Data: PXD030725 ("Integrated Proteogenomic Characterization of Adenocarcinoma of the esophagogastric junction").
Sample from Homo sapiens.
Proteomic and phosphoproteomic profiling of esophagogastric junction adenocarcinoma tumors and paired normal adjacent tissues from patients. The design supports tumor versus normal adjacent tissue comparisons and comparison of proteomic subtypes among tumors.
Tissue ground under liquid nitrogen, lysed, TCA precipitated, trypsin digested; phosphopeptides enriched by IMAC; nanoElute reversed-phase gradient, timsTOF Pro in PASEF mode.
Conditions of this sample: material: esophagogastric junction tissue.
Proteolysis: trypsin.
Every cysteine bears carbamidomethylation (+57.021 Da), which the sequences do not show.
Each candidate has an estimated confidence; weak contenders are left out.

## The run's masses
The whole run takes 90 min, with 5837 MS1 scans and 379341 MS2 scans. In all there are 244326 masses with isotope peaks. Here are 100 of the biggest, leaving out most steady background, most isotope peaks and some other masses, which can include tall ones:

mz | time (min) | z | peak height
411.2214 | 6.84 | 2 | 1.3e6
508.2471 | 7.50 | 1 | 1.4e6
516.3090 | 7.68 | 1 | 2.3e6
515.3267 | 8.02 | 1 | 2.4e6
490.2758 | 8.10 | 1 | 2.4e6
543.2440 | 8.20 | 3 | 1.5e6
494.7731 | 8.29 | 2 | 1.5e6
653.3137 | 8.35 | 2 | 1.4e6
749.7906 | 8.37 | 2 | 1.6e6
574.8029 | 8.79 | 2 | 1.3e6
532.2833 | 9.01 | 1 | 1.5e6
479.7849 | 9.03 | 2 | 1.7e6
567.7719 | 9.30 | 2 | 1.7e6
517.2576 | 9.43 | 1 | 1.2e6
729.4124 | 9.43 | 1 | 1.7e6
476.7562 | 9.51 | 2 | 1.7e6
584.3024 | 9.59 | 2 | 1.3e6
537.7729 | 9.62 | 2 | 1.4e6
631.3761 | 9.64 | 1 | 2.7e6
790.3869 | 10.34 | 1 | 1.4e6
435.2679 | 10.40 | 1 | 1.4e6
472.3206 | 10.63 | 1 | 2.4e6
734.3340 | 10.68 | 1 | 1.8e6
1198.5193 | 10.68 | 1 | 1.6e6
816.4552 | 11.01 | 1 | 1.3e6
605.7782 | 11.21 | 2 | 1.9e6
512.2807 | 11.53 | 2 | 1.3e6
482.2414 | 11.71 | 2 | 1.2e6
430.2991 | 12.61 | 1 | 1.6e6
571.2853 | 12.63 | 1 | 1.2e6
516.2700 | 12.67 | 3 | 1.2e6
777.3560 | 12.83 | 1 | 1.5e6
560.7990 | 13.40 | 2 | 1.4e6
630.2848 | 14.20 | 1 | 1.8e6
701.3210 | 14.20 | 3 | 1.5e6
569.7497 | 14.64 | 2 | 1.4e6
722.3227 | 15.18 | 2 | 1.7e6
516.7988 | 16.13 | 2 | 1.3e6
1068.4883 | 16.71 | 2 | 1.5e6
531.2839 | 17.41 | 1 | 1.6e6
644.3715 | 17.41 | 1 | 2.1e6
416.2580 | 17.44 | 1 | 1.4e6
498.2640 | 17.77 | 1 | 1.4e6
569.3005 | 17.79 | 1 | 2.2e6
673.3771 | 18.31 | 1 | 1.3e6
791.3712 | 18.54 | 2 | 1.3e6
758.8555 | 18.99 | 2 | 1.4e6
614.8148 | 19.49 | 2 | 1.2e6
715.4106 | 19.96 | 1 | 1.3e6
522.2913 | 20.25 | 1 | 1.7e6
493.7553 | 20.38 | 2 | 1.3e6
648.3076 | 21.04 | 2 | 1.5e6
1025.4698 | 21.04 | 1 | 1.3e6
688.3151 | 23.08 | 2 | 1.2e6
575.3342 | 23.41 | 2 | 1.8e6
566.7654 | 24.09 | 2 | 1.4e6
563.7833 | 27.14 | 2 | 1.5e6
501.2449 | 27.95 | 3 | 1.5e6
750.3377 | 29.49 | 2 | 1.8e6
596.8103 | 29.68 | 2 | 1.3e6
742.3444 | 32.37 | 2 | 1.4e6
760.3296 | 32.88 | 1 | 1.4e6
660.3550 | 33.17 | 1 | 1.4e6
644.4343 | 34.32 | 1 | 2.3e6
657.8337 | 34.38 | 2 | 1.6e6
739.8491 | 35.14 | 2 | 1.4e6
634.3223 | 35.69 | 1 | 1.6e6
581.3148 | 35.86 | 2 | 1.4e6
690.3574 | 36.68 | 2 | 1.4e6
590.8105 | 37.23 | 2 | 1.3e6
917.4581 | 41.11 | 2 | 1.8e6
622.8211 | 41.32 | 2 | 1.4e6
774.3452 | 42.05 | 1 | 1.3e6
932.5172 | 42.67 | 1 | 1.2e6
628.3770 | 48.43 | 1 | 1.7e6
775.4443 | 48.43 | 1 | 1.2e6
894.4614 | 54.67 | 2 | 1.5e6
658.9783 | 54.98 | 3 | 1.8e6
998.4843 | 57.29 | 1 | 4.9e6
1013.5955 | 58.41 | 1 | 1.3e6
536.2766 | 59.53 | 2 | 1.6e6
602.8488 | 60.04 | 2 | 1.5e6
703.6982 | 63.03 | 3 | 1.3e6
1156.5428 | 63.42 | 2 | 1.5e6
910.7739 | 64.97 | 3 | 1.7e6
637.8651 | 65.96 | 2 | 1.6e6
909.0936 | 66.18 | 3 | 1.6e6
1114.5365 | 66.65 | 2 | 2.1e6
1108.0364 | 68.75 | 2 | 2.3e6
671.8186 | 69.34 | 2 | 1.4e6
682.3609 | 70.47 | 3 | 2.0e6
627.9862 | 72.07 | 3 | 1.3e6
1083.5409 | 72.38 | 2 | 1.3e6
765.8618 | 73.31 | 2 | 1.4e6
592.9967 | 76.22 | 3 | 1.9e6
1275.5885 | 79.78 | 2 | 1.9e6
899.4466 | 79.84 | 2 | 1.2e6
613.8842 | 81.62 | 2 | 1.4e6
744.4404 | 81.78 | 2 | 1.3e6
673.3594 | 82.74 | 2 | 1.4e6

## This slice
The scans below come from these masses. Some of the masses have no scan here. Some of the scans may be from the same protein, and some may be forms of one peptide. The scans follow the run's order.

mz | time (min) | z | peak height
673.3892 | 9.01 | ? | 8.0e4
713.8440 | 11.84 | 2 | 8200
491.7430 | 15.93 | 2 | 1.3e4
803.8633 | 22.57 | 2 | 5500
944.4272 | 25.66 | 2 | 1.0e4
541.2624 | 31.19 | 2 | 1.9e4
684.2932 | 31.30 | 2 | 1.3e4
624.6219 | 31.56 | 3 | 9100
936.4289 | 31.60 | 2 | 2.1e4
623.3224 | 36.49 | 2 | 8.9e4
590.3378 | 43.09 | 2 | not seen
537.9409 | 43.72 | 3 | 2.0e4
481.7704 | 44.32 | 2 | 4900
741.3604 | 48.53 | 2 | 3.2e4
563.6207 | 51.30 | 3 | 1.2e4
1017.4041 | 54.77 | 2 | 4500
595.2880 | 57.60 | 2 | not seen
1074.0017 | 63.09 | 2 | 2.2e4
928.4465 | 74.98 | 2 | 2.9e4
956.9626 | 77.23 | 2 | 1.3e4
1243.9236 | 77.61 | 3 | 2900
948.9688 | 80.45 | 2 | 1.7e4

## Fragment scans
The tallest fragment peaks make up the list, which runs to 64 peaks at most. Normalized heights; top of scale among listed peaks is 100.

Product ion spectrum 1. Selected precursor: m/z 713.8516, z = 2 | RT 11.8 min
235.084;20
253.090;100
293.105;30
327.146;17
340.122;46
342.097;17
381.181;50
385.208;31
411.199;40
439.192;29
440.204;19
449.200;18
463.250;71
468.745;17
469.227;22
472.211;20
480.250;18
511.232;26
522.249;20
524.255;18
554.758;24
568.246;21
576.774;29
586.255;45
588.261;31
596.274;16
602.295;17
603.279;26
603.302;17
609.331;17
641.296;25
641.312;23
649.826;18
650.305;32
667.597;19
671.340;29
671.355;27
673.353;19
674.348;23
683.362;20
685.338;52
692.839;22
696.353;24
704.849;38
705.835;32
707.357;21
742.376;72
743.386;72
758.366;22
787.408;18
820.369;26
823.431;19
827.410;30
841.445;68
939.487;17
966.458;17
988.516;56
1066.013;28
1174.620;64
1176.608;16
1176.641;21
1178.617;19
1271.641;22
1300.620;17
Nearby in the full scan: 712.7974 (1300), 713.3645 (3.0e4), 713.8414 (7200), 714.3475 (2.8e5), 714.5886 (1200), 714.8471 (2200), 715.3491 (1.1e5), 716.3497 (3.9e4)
Explained peaks:
235.084 b2-H2O
253.090 b2
340.122 b3
411.199 a4
439.192 b4
449.200 DSVF internal
463.250 y5
524.255 b10-H2O 2+
568.246 b5-H2O
576.774 b11 2+
586.255 b5
603.279 b12-H2O 2+
671.340 y7
685.338 b6
704.849 precursor-H2O 2+
742.376 y8
823.431 y9-H2O
827.410 b8
841.445 y9
988.516 y10
1174.620 y12
1271.641 y13-H2O
Candidate: HDSVFVAAHTSAGK (99%)
Protein: Superkiller complex protein 2 (SKIC2, Q15477)

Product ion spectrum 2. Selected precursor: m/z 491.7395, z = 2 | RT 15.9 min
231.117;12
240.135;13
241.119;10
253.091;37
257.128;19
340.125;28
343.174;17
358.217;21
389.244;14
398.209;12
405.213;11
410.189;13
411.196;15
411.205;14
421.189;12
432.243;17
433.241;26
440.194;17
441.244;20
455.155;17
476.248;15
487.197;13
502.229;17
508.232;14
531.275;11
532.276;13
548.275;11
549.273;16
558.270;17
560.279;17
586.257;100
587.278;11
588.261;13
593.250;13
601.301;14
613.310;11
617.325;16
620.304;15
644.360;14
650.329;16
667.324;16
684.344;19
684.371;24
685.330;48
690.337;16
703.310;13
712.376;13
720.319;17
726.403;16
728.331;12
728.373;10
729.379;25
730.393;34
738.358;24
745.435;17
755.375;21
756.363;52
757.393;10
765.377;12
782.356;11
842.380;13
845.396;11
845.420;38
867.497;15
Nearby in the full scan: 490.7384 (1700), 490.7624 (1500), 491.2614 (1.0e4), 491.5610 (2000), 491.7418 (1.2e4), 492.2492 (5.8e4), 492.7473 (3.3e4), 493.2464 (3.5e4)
Compared with scan 1, this peptide measures about 444.22 Da lighter. Recurring here: that scan's b2, b3, b5 and b6. Moved by the same mass: that scan's y12 to 730.393 (y7 here).
Explained peaks:
253.091 b2
340.125 b3
343.174 b6 2+
421.189 b4-H2O
433.241 SVFV internal
558.270 a5
586.257 b5
667.324 b6-H2O
685.330 b6
712.376 y7-H2O
728.373 a7
730.393 y7
738.358 b7-H2O
756.363 b7
845.420 y8
Candidate: HDSVFVAAH (98%)
Protein: Superkiller complex protein 2 (SKIC2, Q15477)

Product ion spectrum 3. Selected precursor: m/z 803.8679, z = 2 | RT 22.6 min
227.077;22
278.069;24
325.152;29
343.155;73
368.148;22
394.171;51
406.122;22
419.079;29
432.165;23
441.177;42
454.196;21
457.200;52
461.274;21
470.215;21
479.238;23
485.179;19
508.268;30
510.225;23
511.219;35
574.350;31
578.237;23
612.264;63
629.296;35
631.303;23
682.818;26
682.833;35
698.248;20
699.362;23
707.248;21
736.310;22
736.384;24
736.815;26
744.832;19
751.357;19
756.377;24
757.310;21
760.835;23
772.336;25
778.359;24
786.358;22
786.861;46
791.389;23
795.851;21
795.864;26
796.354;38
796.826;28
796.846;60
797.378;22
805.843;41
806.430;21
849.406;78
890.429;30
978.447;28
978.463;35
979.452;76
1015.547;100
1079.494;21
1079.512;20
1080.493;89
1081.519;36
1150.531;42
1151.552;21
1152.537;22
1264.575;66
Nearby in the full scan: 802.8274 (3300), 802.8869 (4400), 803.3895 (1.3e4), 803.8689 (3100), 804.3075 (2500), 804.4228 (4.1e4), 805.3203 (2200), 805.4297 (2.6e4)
Explained peaks:
325.152 b3-H2O
343.155 b3
457.200 b4
461.274 y5
510.225 b5-H2O
511.219 b5-NH3
574.350 y6
612.264 b6-NH3
629.296 b6
849.406 y8
978.463 y9
1079.512 y10
1150.531 y11
1264.575 y12
Candidate: ENVNATEN[Deamidated]CISAVGK (98%)
Protein: Importin-5 (IPO5, O00410)

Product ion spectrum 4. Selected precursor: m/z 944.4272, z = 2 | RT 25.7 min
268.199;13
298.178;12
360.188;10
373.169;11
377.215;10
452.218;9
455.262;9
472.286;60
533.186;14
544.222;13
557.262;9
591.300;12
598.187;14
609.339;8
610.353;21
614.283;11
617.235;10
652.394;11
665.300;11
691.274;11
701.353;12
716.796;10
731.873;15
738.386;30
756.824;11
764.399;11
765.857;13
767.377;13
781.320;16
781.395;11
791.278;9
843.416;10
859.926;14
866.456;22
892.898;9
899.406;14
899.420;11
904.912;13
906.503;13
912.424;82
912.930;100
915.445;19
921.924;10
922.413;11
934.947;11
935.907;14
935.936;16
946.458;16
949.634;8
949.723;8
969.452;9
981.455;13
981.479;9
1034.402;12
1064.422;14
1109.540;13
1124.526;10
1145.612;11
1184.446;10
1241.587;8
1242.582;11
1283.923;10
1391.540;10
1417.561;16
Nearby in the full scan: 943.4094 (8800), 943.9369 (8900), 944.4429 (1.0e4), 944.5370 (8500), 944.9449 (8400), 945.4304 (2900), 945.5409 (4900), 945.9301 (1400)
Explained peaks:
455.262 y4-NH3
472.286 y4
609.339 y5
614.283 b5-H2O
738.386 y6
866.456 y7
912.424 precursor-CH4SO 2+
912.930 precursor-CH4SO 2+ isotope
935.907 precursor-NH3 2+
981.479 y8
1109.540 y9
Candidate: MLVQCM[Oxidation]QDQEHPSIR (55%) / M[Oxidation]LVQCMQDQEHPSIR (35%)
The peaks do not settle the modification site.
Protein: Importin-5 (IPO5, O00410)

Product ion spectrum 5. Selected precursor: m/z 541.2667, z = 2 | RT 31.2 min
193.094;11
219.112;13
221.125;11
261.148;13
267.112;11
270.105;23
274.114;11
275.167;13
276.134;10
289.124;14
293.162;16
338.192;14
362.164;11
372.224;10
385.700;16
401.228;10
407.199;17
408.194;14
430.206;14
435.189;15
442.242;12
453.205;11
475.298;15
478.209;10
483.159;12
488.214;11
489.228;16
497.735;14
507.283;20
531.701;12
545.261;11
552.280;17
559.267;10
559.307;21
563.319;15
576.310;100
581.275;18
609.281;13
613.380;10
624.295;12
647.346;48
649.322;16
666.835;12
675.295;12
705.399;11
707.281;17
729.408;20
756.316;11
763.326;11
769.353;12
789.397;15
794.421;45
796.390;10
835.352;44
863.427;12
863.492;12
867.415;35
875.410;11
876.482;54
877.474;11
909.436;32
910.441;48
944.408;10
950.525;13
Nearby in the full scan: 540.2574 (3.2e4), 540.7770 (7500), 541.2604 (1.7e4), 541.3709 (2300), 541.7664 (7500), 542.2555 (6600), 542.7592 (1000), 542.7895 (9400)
Explained peaks:
270.105 b3-H2O
275.167 y2
430.206 PGFQ internal
435.189 b4
488.214 b5-H2O
576.310 y5
647.346 y6
794.421 y7
909.436 y8
Candidate: ATDFAPGFQK (99%)
Protein: Importin-5 (IPO5, O00410)

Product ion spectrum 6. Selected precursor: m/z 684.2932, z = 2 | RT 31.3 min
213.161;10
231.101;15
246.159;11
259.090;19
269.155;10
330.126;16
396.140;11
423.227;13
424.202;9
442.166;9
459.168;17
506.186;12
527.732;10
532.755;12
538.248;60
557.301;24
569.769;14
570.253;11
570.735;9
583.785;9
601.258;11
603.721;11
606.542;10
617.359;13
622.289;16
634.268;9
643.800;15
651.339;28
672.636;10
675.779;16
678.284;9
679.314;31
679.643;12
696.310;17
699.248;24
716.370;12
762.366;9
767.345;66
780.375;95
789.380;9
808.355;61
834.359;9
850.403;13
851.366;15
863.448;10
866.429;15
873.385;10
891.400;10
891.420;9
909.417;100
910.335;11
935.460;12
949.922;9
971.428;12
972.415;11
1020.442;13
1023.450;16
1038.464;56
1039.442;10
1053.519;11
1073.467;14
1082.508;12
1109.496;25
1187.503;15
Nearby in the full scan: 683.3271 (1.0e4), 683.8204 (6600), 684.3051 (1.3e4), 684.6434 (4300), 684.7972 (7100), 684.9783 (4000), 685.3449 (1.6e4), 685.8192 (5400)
Explained peaks:
231.101 a2
259.090 b2
330.126 b3
423.227 y3
459.168 b4
538.248 y4
651.339 y5
675.779 precursor-NH3 2+
699.248 b6-H2O
762.366 y6-H2O
780.375 y6
891.400 y7-H2O
909.417 y7
1020.442 y8-H2O
1038.464 y8
1109.496 y9
Candidate: EEAEEEIDFEK (99%)
Protein: Superkiller complex protein 2 (SKIC2, Q15477)

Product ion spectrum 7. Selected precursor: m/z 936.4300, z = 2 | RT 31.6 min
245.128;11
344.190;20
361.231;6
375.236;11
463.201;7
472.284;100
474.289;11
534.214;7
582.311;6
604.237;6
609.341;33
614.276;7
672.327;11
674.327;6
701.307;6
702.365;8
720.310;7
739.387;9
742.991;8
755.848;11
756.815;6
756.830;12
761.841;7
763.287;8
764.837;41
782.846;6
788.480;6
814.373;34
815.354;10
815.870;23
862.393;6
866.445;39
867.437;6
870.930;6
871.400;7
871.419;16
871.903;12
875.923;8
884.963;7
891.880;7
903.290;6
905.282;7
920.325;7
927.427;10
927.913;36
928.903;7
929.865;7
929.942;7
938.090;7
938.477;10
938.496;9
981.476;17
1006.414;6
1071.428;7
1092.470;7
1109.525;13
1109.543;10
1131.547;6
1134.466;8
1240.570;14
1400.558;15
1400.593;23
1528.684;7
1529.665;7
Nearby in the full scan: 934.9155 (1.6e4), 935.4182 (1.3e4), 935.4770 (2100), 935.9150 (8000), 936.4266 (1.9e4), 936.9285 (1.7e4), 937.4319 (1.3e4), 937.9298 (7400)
Explained peaks:
245.128 b2
375.236 y3
472.284 y4
609.341 y5
614.276 b5-H2O
764.837 y12 2+
814.373 y13 2+
862.393 y14-NH3 2+
866.445 y7
927.427 precursor-H2O 2+
927.913 precursor-NH3 2+
981.476 y8
1006.414 b8
1109.525 y9
1134.466 b9
1240.570 y10
1400.558 b11
1400.593 y11
1528.684 y12
Candidate: MLVQCMQDQEHPSIR (99%)
Protein: Importin-5 (IPO5, O00410)

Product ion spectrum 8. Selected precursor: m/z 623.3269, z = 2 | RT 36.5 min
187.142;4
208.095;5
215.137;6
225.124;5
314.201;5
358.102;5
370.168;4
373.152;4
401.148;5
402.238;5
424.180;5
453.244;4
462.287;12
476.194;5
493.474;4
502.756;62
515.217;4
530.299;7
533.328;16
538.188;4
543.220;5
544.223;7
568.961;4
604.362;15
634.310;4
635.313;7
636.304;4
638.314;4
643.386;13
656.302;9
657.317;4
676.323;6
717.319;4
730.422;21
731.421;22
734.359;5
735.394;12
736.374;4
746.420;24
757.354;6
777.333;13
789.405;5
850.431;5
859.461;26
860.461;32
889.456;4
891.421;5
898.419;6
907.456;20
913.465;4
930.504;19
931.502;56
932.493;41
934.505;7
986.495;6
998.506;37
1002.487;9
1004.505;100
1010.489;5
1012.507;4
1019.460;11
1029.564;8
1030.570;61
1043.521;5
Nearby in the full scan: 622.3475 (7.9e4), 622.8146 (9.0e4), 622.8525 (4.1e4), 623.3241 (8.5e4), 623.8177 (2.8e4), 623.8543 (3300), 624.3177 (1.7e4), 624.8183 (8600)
Explained peaks:
225.124 b2-NH3
401.148 PGDM internal
462.287 y4
502.756 y10 2+
533.328 y5
543.220 PGDMAA internal
604.362 y6
735.394 y7
850.431 y8
889.456 y9-H2O
907.456 y9
986.495 y10-H2O
998.506 b10
1004.505 y10
Candidate: LQPGDMAAITTK (99%)
Protein: Superkiller complex protein 2 (SKIC2, Q15477)

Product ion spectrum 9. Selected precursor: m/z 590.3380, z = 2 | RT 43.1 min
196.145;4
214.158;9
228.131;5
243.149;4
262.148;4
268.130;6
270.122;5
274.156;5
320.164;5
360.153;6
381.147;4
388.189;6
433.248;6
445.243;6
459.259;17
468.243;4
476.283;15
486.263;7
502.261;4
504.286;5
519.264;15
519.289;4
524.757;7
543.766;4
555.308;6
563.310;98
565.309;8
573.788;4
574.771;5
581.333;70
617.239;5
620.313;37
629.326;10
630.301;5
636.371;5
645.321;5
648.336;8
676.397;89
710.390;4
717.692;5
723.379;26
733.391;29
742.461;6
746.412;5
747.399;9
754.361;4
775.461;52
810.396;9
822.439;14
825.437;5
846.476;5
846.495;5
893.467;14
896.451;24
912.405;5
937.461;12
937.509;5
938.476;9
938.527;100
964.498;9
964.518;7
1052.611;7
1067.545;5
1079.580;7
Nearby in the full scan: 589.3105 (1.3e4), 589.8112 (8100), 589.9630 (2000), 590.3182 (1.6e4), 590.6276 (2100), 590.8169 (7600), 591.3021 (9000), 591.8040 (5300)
Explained peaks:
214.158 a2
388.189 b3-NH3
459.259 y4-NH3
476.283 y4
486.263 b4-H2O
504.286 b4
563.310 y5
581.333 precursor-H2O 2+
676.397 y6
775.461 y7
938.527 y8
Candidate: QIYVISTVTR (99%)
Protein: Superkiller complex protein 2 (SKIC2, Q15477)

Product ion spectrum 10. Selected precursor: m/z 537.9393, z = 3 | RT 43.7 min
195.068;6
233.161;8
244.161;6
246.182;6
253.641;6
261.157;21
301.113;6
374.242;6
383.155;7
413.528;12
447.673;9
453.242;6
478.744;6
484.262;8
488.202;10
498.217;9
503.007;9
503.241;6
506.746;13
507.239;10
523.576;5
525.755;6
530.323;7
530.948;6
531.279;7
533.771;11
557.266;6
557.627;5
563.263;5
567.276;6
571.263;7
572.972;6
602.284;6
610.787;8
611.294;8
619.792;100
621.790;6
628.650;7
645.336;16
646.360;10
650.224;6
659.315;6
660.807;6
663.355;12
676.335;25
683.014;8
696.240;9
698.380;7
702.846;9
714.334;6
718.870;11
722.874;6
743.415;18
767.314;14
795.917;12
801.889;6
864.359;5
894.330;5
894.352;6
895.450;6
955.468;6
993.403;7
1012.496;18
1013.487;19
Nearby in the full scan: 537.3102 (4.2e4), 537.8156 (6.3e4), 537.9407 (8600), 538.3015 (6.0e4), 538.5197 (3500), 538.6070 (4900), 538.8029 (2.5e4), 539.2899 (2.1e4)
Explained peaks:
233.161 a2
246.182 y2
261.157 b2
374.242 b3
413.528 y11 3+
506.746 y9 2+
571.263 y10 2+
610.787 y11-H2O 2+
611.294 y11-H2O 2+ isotope
619.792 y11 2+
676.335 y12 2+
698.380 y6
955.468 y8
1012.496 y9
Candidate: LFLPEGPCDHTVVK (99%)
Protein: Superkiller complex protein 2 (SKIC2, Q15477)

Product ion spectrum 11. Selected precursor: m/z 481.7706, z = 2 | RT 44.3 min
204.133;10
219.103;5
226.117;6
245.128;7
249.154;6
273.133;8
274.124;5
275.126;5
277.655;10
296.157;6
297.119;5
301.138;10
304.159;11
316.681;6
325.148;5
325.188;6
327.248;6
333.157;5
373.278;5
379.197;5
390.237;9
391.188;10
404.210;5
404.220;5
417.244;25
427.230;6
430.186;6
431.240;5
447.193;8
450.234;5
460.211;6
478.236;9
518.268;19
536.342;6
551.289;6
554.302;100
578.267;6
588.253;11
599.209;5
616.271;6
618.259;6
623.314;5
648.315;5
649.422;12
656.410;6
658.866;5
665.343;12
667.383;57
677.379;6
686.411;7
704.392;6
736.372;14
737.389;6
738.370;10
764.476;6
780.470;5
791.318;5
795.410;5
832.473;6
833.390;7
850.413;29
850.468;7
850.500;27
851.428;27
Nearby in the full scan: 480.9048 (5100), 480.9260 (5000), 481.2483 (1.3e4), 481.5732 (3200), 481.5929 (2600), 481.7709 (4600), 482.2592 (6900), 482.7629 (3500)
Explained peaks:
277.655 y4 2+
296.157 b3
304.159 y2
325.188 y5-H2O 2+
417.244 y3
554.302 y4
667.383 y5
780.470 y6
Candidate: [Gln->pyro-Glu]-QAILHLER (99%)
Protein: Superkiller complex protein 2 (SKIC2, Q15477)

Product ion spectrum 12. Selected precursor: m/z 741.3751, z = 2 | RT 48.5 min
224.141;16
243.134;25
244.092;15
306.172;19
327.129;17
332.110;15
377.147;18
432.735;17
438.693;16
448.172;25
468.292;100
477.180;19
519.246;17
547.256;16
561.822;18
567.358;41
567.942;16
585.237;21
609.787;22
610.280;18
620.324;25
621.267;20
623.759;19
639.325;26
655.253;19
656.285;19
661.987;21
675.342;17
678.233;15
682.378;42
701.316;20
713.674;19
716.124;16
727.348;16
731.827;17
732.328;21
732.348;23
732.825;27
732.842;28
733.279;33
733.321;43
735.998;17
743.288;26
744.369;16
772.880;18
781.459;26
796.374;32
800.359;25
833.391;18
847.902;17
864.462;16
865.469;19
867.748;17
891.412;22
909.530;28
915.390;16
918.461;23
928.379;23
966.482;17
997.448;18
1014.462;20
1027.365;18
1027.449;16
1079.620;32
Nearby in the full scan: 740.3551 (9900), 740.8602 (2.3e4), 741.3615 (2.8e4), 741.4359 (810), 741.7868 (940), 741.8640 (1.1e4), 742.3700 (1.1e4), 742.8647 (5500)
Explained peaks: none
Candidate: unidentified

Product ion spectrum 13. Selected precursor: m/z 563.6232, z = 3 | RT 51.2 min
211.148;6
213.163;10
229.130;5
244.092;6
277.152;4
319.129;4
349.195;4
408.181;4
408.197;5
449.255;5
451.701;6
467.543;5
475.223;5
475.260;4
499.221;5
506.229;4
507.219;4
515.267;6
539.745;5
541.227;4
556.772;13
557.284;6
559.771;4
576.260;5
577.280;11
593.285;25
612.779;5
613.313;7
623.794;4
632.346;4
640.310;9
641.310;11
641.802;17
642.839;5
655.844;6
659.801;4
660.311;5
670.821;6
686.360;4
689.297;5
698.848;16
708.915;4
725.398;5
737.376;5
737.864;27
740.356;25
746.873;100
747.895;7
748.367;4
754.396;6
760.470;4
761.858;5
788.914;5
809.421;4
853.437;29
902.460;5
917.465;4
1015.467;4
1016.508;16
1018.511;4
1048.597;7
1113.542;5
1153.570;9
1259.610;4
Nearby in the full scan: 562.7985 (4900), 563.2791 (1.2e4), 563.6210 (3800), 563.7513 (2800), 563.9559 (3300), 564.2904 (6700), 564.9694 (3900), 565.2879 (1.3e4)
Explained peaks:
277.152 YL internal
475.223 y5-NH3
475.260 b8 2+
576.260 y6-NH3
577.280 y10 2+
593.285 y6
640.310 PLEHY internal
641.802 y11 2+
737.864 y13-H2O 2+
740.356 y7
746.873 y13 2+
853.437 y8
1016.508 y9
1153.570 y10
Candidate: PVPLEHYLFTGNSSK (99%)
Protein: Superkiller complex protein 2 (SKIC2, Q15477)

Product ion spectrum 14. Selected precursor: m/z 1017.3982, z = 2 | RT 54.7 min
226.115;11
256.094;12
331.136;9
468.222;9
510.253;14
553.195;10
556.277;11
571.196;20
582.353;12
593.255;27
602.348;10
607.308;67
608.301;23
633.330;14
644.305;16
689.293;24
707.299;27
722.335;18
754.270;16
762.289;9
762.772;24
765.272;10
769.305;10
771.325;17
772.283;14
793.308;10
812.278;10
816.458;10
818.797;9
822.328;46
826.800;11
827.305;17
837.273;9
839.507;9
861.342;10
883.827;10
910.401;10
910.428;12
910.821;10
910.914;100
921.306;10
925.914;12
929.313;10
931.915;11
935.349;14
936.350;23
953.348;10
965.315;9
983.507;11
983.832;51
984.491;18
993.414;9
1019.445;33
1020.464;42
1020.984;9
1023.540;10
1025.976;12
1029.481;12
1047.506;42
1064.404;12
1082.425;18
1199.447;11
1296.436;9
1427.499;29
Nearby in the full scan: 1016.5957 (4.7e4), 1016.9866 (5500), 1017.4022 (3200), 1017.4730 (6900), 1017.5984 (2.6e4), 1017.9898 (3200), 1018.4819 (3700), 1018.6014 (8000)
Explained peaks:
510.253 y4
593.255 b5
607.308 y5
689.293 b6-H2O
707.299 b6
722.335 y6
822.328 b7
935.349 b8-H2O
936.350 b8-NH3
1064.404 b9-H2O
1082.425 b9
1427.499 b12
Candidate: TQTDFNDMEDDDPQISY (99%)
Protein: Importin-5 (IPO5, O00410)

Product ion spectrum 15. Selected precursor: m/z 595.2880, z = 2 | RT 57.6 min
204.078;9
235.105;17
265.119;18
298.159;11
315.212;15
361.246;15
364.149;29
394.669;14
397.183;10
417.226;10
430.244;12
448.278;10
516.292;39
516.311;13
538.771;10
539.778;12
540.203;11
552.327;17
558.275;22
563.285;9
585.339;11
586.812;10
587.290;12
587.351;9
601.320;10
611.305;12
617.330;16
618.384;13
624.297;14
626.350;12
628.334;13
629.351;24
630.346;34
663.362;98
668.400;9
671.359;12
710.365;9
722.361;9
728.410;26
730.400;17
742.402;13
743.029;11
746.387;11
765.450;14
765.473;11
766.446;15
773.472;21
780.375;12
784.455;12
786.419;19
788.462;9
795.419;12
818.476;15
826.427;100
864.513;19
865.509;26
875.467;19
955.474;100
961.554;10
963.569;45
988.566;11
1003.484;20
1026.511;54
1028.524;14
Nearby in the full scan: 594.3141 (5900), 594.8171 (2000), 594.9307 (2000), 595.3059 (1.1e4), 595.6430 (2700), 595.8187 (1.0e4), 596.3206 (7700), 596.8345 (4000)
Explained peaks:
235.105 b2
364.149 b3
516.292 y4
663.362 y5
826.427 y6
955.474 y7
1026.511 y8
Candidate: YAEYFLRPM (99%)
Protein: Importin-5 (IPO5, O00410)

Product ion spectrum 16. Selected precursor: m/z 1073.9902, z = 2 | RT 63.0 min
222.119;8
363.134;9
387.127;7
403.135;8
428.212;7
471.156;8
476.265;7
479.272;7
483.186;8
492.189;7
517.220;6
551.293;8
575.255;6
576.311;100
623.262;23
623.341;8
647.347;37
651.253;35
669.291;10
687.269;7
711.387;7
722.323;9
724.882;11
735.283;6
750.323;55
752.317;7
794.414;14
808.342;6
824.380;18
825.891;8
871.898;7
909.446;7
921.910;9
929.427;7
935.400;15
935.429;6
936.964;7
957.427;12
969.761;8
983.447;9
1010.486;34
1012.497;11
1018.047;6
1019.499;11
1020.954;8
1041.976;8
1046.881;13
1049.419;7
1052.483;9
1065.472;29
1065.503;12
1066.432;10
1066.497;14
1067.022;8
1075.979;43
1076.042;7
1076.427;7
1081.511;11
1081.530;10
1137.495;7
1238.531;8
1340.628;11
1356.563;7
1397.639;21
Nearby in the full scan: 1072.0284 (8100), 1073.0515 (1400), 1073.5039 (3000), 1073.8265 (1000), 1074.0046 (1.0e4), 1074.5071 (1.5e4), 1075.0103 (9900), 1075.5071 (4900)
Compared with scan 5, this peptide measures about 1065.45 Da heavier. Shared peaks include scan 5's y5, y6, y7 and y8. Shifted by that mass: that scan's y2 to 1340.628 (y12 here).
Explained peaks:
576.311 y5
623.262 a6
647.347 y6
651.253 b6
722.323 a7
750.323 b7
794.414 y7
909.446 y8
935.400 b9
983.447 y19-H2O 2+
1010.486 y9
1049.419 b10-NH3
1065.472 precursor-NH3 2+
1066.432 b10
1081.530 y10
1137.495 b11
1238.531 b12
1340.628 y12
1397.639 y13
Candidate: YAACNAVGQMATDFAPGFQK (99%)
Protein: Importin-5 (IPO5, O00410)

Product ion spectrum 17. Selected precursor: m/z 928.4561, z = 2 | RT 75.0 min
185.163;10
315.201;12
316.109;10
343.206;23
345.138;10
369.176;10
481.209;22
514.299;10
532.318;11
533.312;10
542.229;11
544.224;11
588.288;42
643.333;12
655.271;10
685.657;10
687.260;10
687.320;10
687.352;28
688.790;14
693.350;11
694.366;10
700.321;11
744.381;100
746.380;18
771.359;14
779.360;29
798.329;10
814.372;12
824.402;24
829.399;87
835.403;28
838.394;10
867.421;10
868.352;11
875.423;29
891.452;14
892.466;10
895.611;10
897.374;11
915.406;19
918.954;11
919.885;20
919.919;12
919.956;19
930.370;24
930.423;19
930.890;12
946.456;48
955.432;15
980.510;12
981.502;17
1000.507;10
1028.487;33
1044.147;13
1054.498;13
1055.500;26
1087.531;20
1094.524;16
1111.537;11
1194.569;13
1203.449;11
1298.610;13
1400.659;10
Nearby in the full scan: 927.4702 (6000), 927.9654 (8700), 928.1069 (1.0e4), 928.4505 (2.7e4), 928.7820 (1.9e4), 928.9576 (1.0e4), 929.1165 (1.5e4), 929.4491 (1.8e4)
Explained peaks:
185.163 a2
343.206 y3
514.299 b5-H2O
532.318 b5
588.288 y5
643.333 b6-H2O
687.352 y6
744.381 y7
875.423 y8
891.452 b8-H2O
918.954 precursor-H2O 2+
946.456 y9
980.510 b9
1111.537 b10
1194.569 y11
Candidate: VLFATETFAMGVNMPAR picked at isotope +1 (99%)
Protein: Superkiller complex protein 2 (SKIC2, Q15477)

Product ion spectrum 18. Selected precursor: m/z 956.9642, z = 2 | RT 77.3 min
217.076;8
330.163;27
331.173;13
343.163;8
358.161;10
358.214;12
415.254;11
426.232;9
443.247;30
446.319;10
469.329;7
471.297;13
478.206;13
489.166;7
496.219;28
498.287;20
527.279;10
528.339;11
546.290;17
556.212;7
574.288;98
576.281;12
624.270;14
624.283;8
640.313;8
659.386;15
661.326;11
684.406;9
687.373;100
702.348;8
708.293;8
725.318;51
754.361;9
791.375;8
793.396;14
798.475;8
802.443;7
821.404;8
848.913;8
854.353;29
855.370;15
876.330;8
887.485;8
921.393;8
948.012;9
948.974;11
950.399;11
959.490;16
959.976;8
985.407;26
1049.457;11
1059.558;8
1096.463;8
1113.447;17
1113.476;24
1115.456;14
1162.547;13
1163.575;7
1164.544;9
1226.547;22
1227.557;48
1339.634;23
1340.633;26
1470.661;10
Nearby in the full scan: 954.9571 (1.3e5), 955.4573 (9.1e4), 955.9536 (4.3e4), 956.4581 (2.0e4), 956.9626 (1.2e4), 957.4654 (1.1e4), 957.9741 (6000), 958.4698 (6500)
Explained peaks:
330.163 b3
358.214 LLM internal
415.254 a4
443.247 b4
471.297 LLMI internal
478.206 y4-H2O
496.219 y4
546.290 a5
574.288 b5
624.283 y5
661.326 y11-H2O 2+
687.373 b6
708.293 y6-NH3
725.318 y6
848.913 y14 2+
854.353 y7
985.407 y8
1059.558 b9
1113.476 y9
1162.547 y10-CH4SO
1226.547 y10
1339.634 y11
1340.633 y11 isotope
1470.661 y12
Candidate: SELLMIIQMETQSSM[Oxidation]R (99%)
Protein: Importin-5 (IPO5, O00410)

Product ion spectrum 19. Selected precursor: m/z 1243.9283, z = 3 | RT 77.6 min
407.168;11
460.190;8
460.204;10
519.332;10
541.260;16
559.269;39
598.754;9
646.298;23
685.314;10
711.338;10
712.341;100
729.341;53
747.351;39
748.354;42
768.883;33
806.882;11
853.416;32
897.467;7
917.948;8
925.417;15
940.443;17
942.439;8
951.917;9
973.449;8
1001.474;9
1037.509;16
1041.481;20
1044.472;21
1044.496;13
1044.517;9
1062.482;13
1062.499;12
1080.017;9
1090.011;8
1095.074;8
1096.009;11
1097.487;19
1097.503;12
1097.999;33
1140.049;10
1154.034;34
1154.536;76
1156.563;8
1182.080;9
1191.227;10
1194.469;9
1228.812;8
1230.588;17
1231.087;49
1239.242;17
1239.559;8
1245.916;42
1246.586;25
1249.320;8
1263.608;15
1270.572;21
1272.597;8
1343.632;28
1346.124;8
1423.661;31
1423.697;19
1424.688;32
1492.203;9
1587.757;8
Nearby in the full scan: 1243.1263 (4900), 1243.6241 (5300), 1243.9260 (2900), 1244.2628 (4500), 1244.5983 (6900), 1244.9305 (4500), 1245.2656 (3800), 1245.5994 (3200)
Explained peaks:
460.204 b5
541.260 b6-H2O
559.269 b6
646.298 b7
712.341 y13 2+
729.341 b8-H2O
747.351 b8
768.883 y14 2+
853.416 y7
940.443 y8
973.449 b10
1041.481 y9
1044.496 b11
1090.011 y19 2+
1182.080 y21 2+
1230.588 y22 2+
1231.087 y22 2+ isotope
1270.572 b13
1343.632 y24 2+
1423.697 y13
1492.203 y27 2+
Candidate: EASTAVSTPEAPEPPSQEQWAIPVDATSPVGDFYR (90%)
Protein: Superkiller complex protein 2 (SKIC2, Q15477)

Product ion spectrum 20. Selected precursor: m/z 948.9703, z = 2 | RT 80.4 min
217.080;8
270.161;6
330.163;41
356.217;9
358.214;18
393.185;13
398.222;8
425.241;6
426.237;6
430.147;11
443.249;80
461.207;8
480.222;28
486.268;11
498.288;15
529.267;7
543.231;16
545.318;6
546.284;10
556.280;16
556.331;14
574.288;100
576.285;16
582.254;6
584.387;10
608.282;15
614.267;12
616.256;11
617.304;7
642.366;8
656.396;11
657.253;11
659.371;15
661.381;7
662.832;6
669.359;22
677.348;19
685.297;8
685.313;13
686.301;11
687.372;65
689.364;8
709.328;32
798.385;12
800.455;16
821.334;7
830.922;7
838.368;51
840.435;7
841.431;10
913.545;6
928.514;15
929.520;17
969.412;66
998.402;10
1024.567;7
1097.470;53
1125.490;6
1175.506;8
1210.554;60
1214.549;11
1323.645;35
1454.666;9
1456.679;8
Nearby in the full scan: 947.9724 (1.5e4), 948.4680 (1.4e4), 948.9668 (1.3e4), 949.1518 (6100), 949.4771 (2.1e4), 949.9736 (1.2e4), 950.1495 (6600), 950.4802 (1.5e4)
Compared with scan 18, the neutral mass is about 15.99 Da lighter. Recurring here: scan 18's b3, b4, b5 and b6. Moved by the same mass: that scan's y4 to 480.222, y5 to 608.282, y6 to 709.328, y7 to 838.368, y8 to 969.412.
Explained peaks:
217.080 b2
330.163 b3
356.217 ELL internal
358.214 LLM internal
393.185 y3
425.241 b4-H2O
443.249 b4
480.222 y4
556.280 b5-H2O
574.288 b5
608.282 y5
669.359 b6-H2O
687.372 b6
709.328 y6
800.455 b7
821.334 y7-NH3
838.368 y7
928.514 b8
929.520 b8 isotope
969.412 y8
1097.470 y9
1210.554 y10
1323.645 y11
1454.666 y12
Candidate: SELLMIIQMETQSSMR (99%)
Protein: Importin-5 (IPO5, O00410)

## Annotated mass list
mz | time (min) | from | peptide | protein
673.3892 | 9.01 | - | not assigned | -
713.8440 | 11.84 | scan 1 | HDSVFVAAHTSAGK | SKIC2
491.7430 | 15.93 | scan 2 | HDSVFVAAH | SKIC2
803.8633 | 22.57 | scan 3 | ENVNATEN[Deamidated]CISAVGK | IPO5
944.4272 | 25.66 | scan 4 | MLVQCM[Oxidation]QDQEHPSIR (site uncertain) | IPO5
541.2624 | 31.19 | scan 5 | ATDFAPGFQK | IPO5
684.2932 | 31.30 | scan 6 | EEAEEEIDFEK | SKIC2
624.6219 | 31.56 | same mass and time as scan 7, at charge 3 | MLVQCMQDQEHPSIR | IPO5
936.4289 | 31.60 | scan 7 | MLVQCMQDQEHPSIR | IPO5
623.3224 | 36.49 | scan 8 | LQPGDMAAITTK | SKIC2
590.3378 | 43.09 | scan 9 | QIYVISTVTR | SKIC2
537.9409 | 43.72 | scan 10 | LFLPEGPCDHTVVK | SKIC2
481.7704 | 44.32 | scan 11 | [Gln->pyro-Glu]-QAILHLER | SKIC2
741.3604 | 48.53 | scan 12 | not assigned | -
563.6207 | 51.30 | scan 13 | PVPLEHYLFTGNSSK | SKIC2
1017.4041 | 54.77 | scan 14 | TQTDFNDMEDDDPQISY | IPO5
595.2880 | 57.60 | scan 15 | YAEYFLRPM | IPO5
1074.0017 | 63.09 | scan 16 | YAACNAVGQMATDFAPGFQK | IPO5
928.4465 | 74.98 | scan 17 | VLFATETFAMGVNMPAR picked at isotope +1 | SKIC2
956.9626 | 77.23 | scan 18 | SELLMIIQMETQSSM[Oxidation]R | IPO5
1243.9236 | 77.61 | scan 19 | EASTAVSTPEAPEPPSQEQWAIPVDATSPVGDFYR | SKIC2
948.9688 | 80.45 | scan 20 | SELLMIIQMETQSSMR | IPO5

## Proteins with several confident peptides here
- Scans 1, 2, 6, 8, 9, 10, 11, 13, 17 and 19: 10 peptides of Superkiller complex protein 2 (SKIC2, Q15477). These scans cover residues 171-181, 264-298, 317-338, 474-498, 658-674 and 906-931 of its 1246 residues.
- Scans 3, 4, 5, 7, 14, 15, 16, 18 and 20: 7 peptides of Importin-5 (IPO5, O00410). These scans cover residues 91-106, 176-190, 417-436, 587-603, 902-910 and 964-978 of its 1097 residues.